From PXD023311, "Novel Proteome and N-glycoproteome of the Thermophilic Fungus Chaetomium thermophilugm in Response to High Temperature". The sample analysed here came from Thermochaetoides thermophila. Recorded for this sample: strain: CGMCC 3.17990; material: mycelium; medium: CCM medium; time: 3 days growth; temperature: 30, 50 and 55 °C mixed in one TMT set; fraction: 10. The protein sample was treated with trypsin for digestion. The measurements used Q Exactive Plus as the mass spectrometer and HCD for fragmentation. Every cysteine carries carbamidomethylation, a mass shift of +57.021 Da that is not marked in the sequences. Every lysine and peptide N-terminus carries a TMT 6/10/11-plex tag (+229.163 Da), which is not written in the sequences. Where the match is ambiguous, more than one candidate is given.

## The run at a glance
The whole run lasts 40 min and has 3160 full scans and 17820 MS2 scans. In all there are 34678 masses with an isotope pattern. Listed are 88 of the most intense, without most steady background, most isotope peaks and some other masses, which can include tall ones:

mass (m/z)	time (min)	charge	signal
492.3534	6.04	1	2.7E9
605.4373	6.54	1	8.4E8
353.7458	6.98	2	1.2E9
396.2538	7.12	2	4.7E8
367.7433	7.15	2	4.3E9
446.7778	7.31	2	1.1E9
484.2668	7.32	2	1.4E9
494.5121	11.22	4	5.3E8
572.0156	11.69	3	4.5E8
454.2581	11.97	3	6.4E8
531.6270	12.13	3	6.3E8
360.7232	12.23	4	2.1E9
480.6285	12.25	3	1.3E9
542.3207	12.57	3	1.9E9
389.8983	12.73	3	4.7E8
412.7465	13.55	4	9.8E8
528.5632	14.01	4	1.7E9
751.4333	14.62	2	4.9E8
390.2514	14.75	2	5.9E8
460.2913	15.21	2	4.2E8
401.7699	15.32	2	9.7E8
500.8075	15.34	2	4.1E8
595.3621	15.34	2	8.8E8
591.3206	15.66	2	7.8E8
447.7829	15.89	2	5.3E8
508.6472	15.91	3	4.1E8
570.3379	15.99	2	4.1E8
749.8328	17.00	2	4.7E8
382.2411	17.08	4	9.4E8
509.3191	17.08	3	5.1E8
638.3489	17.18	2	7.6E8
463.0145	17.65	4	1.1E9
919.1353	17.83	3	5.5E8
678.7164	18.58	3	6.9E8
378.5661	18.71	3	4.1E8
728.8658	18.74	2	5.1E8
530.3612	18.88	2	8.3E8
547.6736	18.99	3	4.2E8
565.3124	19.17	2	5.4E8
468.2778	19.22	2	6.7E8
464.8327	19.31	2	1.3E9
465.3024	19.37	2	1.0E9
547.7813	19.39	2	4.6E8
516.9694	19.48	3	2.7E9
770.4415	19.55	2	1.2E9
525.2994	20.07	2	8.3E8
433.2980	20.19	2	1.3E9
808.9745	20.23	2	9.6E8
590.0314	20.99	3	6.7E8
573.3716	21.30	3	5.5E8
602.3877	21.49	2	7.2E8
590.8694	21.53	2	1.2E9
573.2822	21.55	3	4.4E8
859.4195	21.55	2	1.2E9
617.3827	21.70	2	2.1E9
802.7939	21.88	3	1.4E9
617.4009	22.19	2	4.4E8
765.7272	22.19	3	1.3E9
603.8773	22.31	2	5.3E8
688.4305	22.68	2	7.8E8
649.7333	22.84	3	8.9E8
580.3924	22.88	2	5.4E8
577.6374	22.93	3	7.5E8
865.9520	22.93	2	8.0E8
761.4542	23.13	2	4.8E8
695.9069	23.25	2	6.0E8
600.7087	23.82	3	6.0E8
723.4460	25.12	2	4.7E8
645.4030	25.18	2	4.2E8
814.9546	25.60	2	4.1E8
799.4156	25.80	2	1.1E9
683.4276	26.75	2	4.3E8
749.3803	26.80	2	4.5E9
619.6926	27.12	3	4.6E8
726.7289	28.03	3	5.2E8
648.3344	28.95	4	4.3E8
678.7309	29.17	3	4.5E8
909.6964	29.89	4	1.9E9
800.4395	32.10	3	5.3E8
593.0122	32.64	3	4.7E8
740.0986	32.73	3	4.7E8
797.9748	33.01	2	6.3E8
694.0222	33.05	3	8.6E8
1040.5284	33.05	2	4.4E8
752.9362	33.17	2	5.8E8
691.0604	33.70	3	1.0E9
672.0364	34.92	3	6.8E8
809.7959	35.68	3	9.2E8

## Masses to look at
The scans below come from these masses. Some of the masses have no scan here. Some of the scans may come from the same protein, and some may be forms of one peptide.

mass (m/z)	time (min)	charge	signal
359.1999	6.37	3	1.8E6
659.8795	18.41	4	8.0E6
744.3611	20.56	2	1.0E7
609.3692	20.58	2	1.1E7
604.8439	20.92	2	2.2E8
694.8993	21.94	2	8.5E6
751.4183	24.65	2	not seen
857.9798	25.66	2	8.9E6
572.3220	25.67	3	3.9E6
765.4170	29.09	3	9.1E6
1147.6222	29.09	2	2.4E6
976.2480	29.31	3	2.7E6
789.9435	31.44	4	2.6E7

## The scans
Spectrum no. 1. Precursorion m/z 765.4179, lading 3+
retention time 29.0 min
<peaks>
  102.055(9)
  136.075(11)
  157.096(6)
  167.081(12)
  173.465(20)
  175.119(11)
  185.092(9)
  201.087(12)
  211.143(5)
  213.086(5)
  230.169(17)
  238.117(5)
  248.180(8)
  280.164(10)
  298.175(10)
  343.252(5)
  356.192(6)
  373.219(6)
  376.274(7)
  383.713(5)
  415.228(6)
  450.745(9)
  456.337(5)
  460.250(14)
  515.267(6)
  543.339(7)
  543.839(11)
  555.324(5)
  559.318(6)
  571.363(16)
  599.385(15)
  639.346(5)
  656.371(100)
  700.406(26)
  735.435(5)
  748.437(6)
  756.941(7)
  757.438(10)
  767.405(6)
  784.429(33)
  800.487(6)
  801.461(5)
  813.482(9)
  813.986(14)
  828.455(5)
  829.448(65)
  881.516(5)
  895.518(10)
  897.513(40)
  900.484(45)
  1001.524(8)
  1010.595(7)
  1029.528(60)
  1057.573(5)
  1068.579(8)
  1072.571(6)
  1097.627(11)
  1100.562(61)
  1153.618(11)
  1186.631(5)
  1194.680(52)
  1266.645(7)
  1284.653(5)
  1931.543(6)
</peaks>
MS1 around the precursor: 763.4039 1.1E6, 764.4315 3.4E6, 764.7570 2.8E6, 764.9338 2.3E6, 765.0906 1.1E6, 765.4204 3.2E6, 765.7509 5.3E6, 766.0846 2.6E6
Top hit: LLDEEAEAPSLLQPVSPTR
Estimated confidence: 0.99
Source protein: Transporter-like protein (CTHT_0041890, G0SAD5, Chaetomium thermophilum)
Peak assignments: 102.055: imm E; 157.096: int(PS-CO); 167.081: int(PS-H2O); 175.119: y1; 185.092: int(PS); 201.087: int(EA); 230.169: cleaved tag; 280.164: y5²⁺; 298.175: int(PSL); 343.252: b1; 356.192: y3-NH3; 373.219: y3; 383.713: y7-H2O²⁺; 456.337: b2; 460.250: y4; 559.318: y5; 571.363: b3; 639.346: y6-NH3; 656.371: y6; 700.406: b4; 767.405: y7-NH3; 784.429: y7; 829.448: b5; 897.513: y8; 900.484: b6; 1010.595: y9; 1029.528: b7; 1072.571: a8; 1097.627: y10; 1100.562: b8; 1194.680: y11; 1266.645: b10-H2O; 1284.653: b10

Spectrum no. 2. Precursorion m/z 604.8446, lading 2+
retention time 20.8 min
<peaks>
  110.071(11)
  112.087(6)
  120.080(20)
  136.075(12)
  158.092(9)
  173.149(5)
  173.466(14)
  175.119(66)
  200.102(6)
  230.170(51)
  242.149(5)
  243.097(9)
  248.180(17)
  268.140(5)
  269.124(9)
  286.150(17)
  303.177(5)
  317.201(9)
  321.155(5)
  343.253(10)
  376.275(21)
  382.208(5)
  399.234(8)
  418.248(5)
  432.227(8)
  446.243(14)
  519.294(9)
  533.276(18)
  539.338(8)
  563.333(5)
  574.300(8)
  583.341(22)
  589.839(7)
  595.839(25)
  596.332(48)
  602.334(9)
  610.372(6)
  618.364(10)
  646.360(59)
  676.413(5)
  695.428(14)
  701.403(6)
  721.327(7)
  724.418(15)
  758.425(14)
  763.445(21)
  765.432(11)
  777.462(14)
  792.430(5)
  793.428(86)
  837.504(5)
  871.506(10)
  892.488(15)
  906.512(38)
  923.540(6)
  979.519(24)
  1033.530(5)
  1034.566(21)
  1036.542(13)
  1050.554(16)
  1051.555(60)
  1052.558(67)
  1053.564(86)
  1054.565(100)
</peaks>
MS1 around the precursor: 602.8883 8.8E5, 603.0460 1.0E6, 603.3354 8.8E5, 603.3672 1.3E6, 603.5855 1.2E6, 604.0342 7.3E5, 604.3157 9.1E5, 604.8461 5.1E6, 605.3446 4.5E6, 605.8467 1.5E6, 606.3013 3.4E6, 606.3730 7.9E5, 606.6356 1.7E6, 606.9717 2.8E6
Top hit: SESLFLQR
Estimated confidence: 0.99
Source protein: 60S ribosomal protein L24-like protein (CTHT_0014380, G0S1P9, Chaetomium thermophilum)
Peak assignments: 112.087: imm R-NH3; 120.080: imm F; 158.092: y1-NH3; 175.119: y1; 230.170: cleaved tag; 286.150: y2-NH3; 303.177: y2; 317.201: b1; 399.234: y3-NH3; 418.248: a2; 446.243: b2; 533.276: b3; 563.333: y4; 595.839: precursor-H2O²⁺; 596.332: precursor-NH3²⁺; 618.364: a4; 646.360: b4; 676.413: y5; 763.445: y6; 765.432: a5; 793.428: b5; 892.488: y7; 906.512: b6; 1034.566: b7

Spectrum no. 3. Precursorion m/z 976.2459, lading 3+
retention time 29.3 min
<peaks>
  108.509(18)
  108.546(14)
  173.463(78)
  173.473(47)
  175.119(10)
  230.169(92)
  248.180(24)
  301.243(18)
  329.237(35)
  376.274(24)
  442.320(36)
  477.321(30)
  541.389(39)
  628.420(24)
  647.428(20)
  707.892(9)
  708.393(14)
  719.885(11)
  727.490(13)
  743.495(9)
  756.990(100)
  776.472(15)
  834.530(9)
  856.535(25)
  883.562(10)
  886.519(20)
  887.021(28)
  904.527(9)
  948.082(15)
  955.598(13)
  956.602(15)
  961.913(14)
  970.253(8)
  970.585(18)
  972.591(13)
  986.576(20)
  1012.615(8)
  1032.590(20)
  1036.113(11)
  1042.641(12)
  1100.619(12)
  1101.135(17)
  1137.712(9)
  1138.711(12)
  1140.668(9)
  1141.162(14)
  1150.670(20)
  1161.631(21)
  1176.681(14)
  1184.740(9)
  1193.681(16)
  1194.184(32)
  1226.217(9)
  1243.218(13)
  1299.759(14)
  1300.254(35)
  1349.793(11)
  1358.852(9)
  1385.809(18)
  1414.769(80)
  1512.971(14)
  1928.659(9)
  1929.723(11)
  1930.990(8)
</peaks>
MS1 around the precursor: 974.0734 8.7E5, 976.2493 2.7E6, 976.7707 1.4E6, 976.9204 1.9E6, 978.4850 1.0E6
Top hit: VLVSVEVSLKPGVEGAQEAVTK
Estimated confidence: 0.99
Source protein: AB hydrolase-1 domain-containing protein (CTHT_0007740, G0RYS6, Chaetomium thermophilum)
Peak assignments: 230.169: cleaved tag; 301.243: a1; 329.237: b1; 376.274: y1; 442.320: b2; 477.321: y2; 541.389: b3; 628.420: b4; 647.428: y4; 707.892: y12²⁺; 708.393: y12²⁺ isotope; 727.490: b5; 756.990: b10²⁺; 776.472: y5; 856.535: b6; 883.562: b13²⁺; 886.519: y13²⁺; 887.021: y13²⁺ isotope; 904.527: y6; 948.082: b14²⁺; 955.598: b7; 956.602: b7 isotope; 970.253: precursor-H2O³⁺; 970.585: precursor-NH3³⁺; 986.576: y15²⁺; 1032.590: y8; 1036.113: y16²⁺; 1042.641: b8; 1100.619: y17²⁺; 1137.712: b9-H2O; 1138.711: b9-H2O isotope; 1140.668: b18²⁺; 1141.162: y18-H2O²⁺; 1161.631: y9; 1193.681: y19²⁺; 1194.184: y19²⁺ isotope; 1243.218: y20²⁺; 1299.759: y21²⁺; 1300.254: y21²⁺ isotope; 1414.769: y12; 1512.971: b10

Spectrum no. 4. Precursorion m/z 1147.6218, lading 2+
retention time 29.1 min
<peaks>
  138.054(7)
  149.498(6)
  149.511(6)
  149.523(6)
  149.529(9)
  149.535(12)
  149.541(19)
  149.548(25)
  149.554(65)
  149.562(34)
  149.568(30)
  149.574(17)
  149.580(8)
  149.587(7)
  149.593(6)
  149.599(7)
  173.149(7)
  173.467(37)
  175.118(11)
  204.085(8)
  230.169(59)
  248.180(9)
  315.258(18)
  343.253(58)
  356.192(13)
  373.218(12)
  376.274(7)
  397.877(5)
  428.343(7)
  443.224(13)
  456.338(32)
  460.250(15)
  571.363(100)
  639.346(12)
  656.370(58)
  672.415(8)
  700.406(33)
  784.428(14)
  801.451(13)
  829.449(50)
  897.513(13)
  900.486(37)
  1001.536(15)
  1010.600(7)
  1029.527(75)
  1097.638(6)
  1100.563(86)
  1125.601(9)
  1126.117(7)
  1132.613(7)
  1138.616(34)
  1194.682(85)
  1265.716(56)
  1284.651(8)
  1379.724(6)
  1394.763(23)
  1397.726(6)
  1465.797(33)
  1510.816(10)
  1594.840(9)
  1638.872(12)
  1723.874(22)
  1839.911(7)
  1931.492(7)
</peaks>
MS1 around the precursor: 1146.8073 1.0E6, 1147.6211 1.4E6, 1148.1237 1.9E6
The same neutral mass as scan 1, in a different charge state and at about the same time. Recurring here: scan 1's y3, y4, y6, y7, y8, y9, y10 and y11.
Top hit: LLDEEAEAPSLLQPVSPTR
Estimated confidence: 0.99
Source protein: Transporter-like protein (CTHT_0041890, G0SAD5, Chaetomium thermophilum)
Peak assignments: 175.118: y1; 230.169: cleaved tag; 315.258: a1; 343.253: b1; 356.192: y3-NH3; 373.218: y3; 428.343: a2; 443.224: y4-NH3; 456.338: b2; 460.250: y4; 571.363: b3; 639.346: y6-NH3; 656.370: y6; 672.415: a4; 700.406: b4; 784.428: y7; 801.451: a5; 829.449: b5; 897.513: y8; 900.486: b6; 1001.536: a7; 1010.600: y9; 1029.527: b7; 1097.638: y10; 1100.563: b8; 1138.616: precursor-H2O²⁺; 1194.682: y11; 1265.716: y12; 1284.651: b10; 1379.724: b11-H2O; 1394.763: y13; 1397.726: b11; 1465.797: y14; 1510.816: b12; 1594.840: y15; 1638.872: b13; 1723.874: y16

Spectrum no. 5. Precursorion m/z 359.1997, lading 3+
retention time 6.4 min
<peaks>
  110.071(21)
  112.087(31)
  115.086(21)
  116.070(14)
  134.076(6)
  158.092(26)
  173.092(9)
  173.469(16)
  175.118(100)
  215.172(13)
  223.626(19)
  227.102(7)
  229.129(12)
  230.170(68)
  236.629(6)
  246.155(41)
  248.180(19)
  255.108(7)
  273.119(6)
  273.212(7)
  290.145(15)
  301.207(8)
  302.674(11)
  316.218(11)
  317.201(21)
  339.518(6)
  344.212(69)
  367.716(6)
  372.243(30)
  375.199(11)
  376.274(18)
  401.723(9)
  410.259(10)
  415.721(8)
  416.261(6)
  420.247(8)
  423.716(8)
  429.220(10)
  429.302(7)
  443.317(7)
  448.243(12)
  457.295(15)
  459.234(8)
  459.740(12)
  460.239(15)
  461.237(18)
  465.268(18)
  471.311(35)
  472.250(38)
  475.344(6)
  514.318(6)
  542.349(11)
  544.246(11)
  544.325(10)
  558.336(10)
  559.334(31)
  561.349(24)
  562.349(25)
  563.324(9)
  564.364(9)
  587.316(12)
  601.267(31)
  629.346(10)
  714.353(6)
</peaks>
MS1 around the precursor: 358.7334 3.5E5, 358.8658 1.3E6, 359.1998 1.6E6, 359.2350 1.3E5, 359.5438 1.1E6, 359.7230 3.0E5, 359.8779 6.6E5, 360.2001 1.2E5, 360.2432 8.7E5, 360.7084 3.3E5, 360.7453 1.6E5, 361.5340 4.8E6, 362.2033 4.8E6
Top hit: SMRPEAR
Estimated confidence: 0.99
Source protein: 60S ribosomal protein L24-like protein (CTHT_0014380, G0S1P9, Chaetomium thermophilum)
Peak assignments: 112.087: imm R-NH3; 158.092: y1-NH3; 175.118: y1; 229.129: y2-NH3; 230.170: cleaved tag; 236.629: y4²⁺; 246.155: y2; 302.674: b3²⁺; 317.201: b1; 375.199: y3; 415.721: b5²⁺; 420.247: a2; 448.243: b2; 472.250: y4; 587.316: b3-NH3

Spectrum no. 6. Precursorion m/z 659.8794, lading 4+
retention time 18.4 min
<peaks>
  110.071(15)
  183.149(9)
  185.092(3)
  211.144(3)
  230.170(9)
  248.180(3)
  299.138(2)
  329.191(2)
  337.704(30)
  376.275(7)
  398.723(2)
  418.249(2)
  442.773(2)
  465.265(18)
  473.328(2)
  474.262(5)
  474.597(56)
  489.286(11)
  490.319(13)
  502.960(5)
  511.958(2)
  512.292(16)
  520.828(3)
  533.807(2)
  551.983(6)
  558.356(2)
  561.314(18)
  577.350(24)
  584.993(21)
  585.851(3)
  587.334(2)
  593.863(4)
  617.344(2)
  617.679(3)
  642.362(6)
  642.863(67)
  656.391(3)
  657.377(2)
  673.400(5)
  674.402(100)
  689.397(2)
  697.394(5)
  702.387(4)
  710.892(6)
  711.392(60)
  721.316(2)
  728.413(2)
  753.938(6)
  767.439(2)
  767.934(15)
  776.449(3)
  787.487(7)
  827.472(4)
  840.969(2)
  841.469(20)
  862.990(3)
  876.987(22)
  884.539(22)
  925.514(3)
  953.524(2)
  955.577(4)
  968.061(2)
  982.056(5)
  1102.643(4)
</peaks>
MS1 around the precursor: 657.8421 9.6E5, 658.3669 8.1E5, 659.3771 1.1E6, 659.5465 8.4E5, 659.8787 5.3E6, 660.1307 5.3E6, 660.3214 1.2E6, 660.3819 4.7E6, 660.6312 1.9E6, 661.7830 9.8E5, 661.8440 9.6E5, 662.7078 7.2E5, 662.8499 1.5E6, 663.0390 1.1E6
Top hit: TSAPPKEDHIFAPLPSNK
Estimated confidence: 0.99
Source protein: Nucleoporin NDC1 (NDC1, G0S235, Chaetomium thermophilum)
Peak assignments: 110.071: imm H; 183.149: int(PL-CO); 185.092: int(PS); 211.144: int(PL); 230.170: cleaved tag; 329.191: y4-NH3²⁺; 337.704: y4²⁺; 376.275: y1; 418.249: b2; 442.773: y6²⁺; 474.597: b9³⁺; 489.286: b3; 490.319: y2; 512.292: b10³⁺; 520.828: b6²⁺; 561.314: b11³⁺; 577.350: y3; 584.993: b12³⁺; 617.344: b13³⁺; 617.679: b13³⁺ isotope; 642.863: b8²⁺; 656.391: y4-H2O; 657.377: y4-NH3; 674.402: y4; 702.387: b9-H2O²⁺; 711.392: b9²⁺; 767.934: b10²⁺; 787.487: y5; 841.469: b11²⁺; 876.987: b12²⁺; 884.539: y6; 925.514: b13²⁺; 955.577: y7; 982.056: b14²⁺; 1102.643: y8

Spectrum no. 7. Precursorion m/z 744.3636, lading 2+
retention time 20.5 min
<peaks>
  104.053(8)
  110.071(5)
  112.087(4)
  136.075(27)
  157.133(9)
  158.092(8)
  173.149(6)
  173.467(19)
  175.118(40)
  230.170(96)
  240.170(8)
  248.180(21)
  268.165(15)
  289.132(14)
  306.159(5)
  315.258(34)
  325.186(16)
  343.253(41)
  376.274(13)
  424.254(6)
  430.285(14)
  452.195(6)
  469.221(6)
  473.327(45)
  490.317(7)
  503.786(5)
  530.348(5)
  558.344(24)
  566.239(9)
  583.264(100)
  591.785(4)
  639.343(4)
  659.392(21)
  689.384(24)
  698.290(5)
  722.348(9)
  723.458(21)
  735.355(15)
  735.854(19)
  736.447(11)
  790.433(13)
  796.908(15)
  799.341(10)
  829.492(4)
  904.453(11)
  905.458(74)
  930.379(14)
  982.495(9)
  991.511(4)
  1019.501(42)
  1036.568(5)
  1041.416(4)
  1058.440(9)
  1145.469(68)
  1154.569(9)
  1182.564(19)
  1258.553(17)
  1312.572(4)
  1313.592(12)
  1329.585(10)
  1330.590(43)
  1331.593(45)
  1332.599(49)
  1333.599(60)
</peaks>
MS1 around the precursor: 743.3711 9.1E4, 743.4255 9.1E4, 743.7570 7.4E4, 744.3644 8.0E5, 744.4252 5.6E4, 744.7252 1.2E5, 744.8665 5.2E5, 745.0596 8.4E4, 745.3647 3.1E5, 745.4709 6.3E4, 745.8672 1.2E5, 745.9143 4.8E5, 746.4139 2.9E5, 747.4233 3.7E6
Top hit: ISQMTDNYMR
Estimated confidence: 0.99
Source protein: Uncharacterized protein (CTHT_0052210, G0SDL5, Chaetomium thermophilum)
Peak assignments: 104.053: imm M; 112.087: imm R-NH3; 136.075: imm Y; 158.092: y1-NH3; 175.118: y1; 230.170: cleaved tag; 289.132: y2-NH3; 306.159: y2; 315.258: a1; 343.253: b1; 430.285: b2; 452.195: y3-NH3; 469.221: y3; 530.348: a3; 558.344: b3; 566.239: y4-NH3; 583.264: y4; 689.384: b4; 698.290: y5; 735.355: precursor-H2O²⁺; 735.854: precursor-NH3²⁺; 790.433: b5; 799.341: y6; 905.458: b6; 930.379: y7; 991.511: a7; 1019.501: b7; 1041.416: y8-NH3; 1058.440: y8; 1145.469: y9; 1154.569: a8; 1182.564: b8; 1313.592: b9

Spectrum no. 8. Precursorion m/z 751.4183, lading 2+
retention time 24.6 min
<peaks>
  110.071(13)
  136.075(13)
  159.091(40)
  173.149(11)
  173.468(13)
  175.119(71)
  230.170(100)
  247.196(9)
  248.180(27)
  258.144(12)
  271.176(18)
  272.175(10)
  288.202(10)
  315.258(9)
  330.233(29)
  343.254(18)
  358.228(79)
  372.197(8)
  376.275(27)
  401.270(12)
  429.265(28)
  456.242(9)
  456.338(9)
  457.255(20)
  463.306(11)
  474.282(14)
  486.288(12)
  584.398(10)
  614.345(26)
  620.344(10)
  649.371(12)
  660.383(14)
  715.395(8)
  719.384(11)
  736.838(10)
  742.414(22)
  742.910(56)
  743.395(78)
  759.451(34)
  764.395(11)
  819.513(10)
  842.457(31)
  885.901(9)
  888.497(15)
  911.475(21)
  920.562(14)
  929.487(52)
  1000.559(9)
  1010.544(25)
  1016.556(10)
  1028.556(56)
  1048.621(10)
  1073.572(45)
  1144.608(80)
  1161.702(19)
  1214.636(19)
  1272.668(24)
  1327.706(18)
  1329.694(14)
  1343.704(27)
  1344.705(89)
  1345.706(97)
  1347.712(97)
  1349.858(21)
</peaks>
Top hit: QAGQEVSVWLR
Estimated confidence: 0.99
Source protein: Threonine synthase (CTHT_0002020, G0RZ80, Chaetomium thermophilum)
Peak assignments: 159.091: imm W; 175.119: y1; 230.170: cleaved tag; 271.176: y2-NH3; 288.202: y2; 330.233: a1; 358.228: b1; 401.270: a2; 429.265: b2; 457.255: y3-NH3; 474.282: y3; 486.288: b3; 614.345: b4; 660.383: y5; 742.414: precursor-H2O²⁺; 742.910: precursor-NH3²⁺; 759.451: y6; 842.457: b6; 888.497: y7; 911.475: b7-H2O; 929.487: b7; 1000.559: a8; 1010.544: b8-H2O; 1016.556: y8; 1028.556: b8; 1073.572: y9; 1144.608: y10; 1214.636: b9

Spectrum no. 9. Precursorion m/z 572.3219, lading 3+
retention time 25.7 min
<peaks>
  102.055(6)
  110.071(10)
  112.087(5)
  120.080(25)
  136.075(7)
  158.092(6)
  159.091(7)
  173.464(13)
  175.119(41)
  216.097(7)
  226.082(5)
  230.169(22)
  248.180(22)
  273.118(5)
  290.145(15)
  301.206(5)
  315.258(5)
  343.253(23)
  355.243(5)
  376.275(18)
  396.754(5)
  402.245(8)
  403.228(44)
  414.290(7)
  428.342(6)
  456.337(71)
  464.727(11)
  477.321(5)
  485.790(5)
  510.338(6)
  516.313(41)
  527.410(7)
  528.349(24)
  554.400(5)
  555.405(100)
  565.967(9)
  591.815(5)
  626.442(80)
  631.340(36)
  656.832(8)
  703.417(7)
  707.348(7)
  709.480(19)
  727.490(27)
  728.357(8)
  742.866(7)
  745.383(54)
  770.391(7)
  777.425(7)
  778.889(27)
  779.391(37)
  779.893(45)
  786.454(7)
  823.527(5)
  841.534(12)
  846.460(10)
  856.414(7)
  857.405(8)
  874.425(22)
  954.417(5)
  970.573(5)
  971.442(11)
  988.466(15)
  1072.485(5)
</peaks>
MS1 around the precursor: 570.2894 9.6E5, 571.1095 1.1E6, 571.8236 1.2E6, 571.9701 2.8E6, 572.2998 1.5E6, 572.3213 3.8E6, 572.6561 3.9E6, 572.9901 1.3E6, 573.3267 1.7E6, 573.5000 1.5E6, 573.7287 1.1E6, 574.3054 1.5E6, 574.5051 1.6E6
Top hit: LIVATNENDILDR
Estimated confidence: 0.99
Source protein: Threonine synthase (CTHT_0002020, G0RZ80, Chaetomium thermophilum)
Peak assignments: 102.055: imm E; 112.087: imm R-NH3; 158.092: y1-NH3; 175.119: y1; 216.097: int(TN); 230.169: cleaved tag; 273.118: y2-NH3; 290.145: y2; 315.258: a1; 343.253: b1; 403.228: y3; 428.342: a2; 456.337: b2; 516.313: y4; 527.410: a3; 555.405: b3; 626.442: b4; 631.340: y5; 709.480: b5-H2O; 727.490: b5; 728.357: y6-NH3; 745.383: y6; 823.527: b6-H2O; 841.534: b6; 856.414: y7-H2O; 857.405: y7-NH3; 874.425: y7; 970.573: b7; 971.442: y8-NH3; 988.466: y8; 1072.485: y9-NH3

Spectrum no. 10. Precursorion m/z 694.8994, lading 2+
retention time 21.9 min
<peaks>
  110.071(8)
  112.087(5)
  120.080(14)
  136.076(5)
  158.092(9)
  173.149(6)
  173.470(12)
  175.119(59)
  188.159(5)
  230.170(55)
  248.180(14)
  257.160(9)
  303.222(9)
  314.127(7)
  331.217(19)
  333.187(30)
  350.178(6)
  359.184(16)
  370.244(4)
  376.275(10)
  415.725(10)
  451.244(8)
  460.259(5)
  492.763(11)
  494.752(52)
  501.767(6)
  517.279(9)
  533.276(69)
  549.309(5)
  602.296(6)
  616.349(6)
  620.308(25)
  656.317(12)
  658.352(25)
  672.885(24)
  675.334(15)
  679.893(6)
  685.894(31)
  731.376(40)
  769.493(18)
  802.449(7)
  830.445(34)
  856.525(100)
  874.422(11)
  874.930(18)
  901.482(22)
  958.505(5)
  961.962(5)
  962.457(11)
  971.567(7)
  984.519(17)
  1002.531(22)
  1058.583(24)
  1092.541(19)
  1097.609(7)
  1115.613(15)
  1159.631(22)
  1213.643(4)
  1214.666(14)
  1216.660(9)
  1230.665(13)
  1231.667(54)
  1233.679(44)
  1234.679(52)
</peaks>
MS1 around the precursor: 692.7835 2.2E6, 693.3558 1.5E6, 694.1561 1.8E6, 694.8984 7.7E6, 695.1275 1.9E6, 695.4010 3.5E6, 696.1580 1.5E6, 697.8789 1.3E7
Top hit: TSDSPIATLVR
Estimated confidence: 0.99
Source protein: Nucleoporin NDC1 (NDC1, G0S235, Chaetomium thermophilum)
Peak assignments: 112.087: imm R-NH3; 158.092: y1-NH3; 175.119: y1; 230.170: cleaved tag; 257.160: y2-NH3; 303.222: a1; 331.217: b1; 370.244: y3-NH3; 533.276: b3; 602.296: b4-H2O; 620.308: b4; 685.894: precursor-H2O²⁺; 769.493: y7; 802.449: a6; 830.445: b6; 856.525: y8; 901.482: b7; 984.519: b8-H2O; 1002.531: b8; 1058.583: y10; 1097.609: b9-H2O; 1115.613: b9

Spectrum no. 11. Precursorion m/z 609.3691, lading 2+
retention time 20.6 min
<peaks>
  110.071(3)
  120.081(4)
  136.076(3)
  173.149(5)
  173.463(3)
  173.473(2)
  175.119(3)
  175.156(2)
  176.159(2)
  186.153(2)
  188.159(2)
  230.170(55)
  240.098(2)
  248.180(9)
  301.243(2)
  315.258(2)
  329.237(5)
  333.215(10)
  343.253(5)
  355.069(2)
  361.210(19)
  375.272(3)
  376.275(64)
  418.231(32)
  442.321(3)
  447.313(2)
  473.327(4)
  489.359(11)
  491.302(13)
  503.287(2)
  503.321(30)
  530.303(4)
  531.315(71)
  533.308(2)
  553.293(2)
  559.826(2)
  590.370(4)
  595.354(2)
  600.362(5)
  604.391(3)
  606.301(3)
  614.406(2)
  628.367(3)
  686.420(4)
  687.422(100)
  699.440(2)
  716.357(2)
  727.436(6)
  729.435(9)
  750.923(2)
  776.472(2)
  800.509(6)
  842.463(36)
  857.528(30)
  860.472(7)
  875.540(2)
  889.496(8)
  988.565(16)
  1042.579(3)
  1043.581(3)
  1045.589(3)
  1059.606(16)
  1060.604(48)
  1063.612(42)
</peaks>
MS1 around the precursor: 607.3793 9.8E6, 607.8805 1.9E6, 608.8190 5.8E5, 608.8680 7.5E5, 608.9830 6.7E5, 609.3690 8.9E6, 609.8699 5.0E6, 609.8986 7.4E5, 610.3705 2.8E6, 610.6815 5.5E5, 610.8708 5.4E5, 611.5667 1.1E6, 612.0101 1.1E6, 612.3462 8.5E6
Top hit: MGLPVDK
Estimated confidence: 0.99
Source protein: Threonine synthase (CTHT_0002020, G0RZ80, Chaetomium thermophilum)
Peak assignments: 230.170: cleaved tag; 333.215: a1; 361.210: b1; 376.275: y1; 418.231: b2; 491.302: y2; 503.321: a3; 531.315: b3; 590.370: y3; 600.362: precursor-H2O²⁺; 628.367: b4; 687.422: y4; 699.440: a5; 727.436: b5; 800.509: y5; 842.463: b6; 857.528: y6

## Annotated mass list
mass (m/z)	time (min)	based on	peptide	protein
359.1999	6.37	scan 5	SMRPEAR	60S ribosomal protein L24-like protein (G0S1P9)
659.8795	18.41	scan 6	TSAPPKEDHIFAPLPSNK	NDC1
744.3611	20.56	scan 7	ISQMTDNYMR	Uncharacterized protein (G0SDL5)
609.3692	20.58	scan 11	MGLPVDK	Threonine synthase (G0RZ80)
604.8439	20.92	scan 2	SESLFLQR	60S ribosomal protein L24-like protein (G0S1P9)
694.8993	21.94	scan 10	TSDSPIATLVR	NDC1
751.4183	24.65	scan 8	QAGQEVSVWLR	Threonine synthase (G0RZ80)
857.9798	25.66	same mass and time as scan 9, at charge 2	LIVATNENDILDR	Threonine synthase (G0RZ80)
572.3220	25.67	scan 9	LIVATNENDILDR	Threonine synthase (G0RZ80)
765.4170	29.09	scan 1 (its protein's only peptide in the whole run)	LLDEEAEAPSLLQPVSPTR	Transporter-like protein (G0SAD5) (rests on one peptide)
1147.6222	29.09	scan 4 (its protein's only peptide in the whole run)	LLDEEAEAPSLLQPVSPTR	Transporter-like protein (G0SAD5) (rests on one peptide)
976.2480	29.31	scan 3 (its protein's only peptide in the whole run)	VLVSVEVSLKPGVEGAQEAVTK	AB hydrolase-1 domain-containing protein (G0RYS6) (rests on one peptide)
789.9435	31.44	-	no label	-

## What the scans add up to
- Scans 2 and 5: 2 peptides of 60S ribosomal protein L24-like protein (CTHT_0014380, G0S1P9, Chaetomium thermophilum). These scans cover residues 80-87 and 139-145 of its 205 residues.
- Scans 6 and 10: 2 peptides of Nucleoporin NDC1 (NDC1, G0S235, Chaetomium thermophilum). These scans cover residues 84-94 and 402-419 of its 646 residues.
- Scans 8, 9 and 11: 3 peptides of Threonine synthase (CTHT_0002020, G0RZ80, Chaetomium thermophilum). These scans cover residues 305-324 and 384-394 of its 541 residues.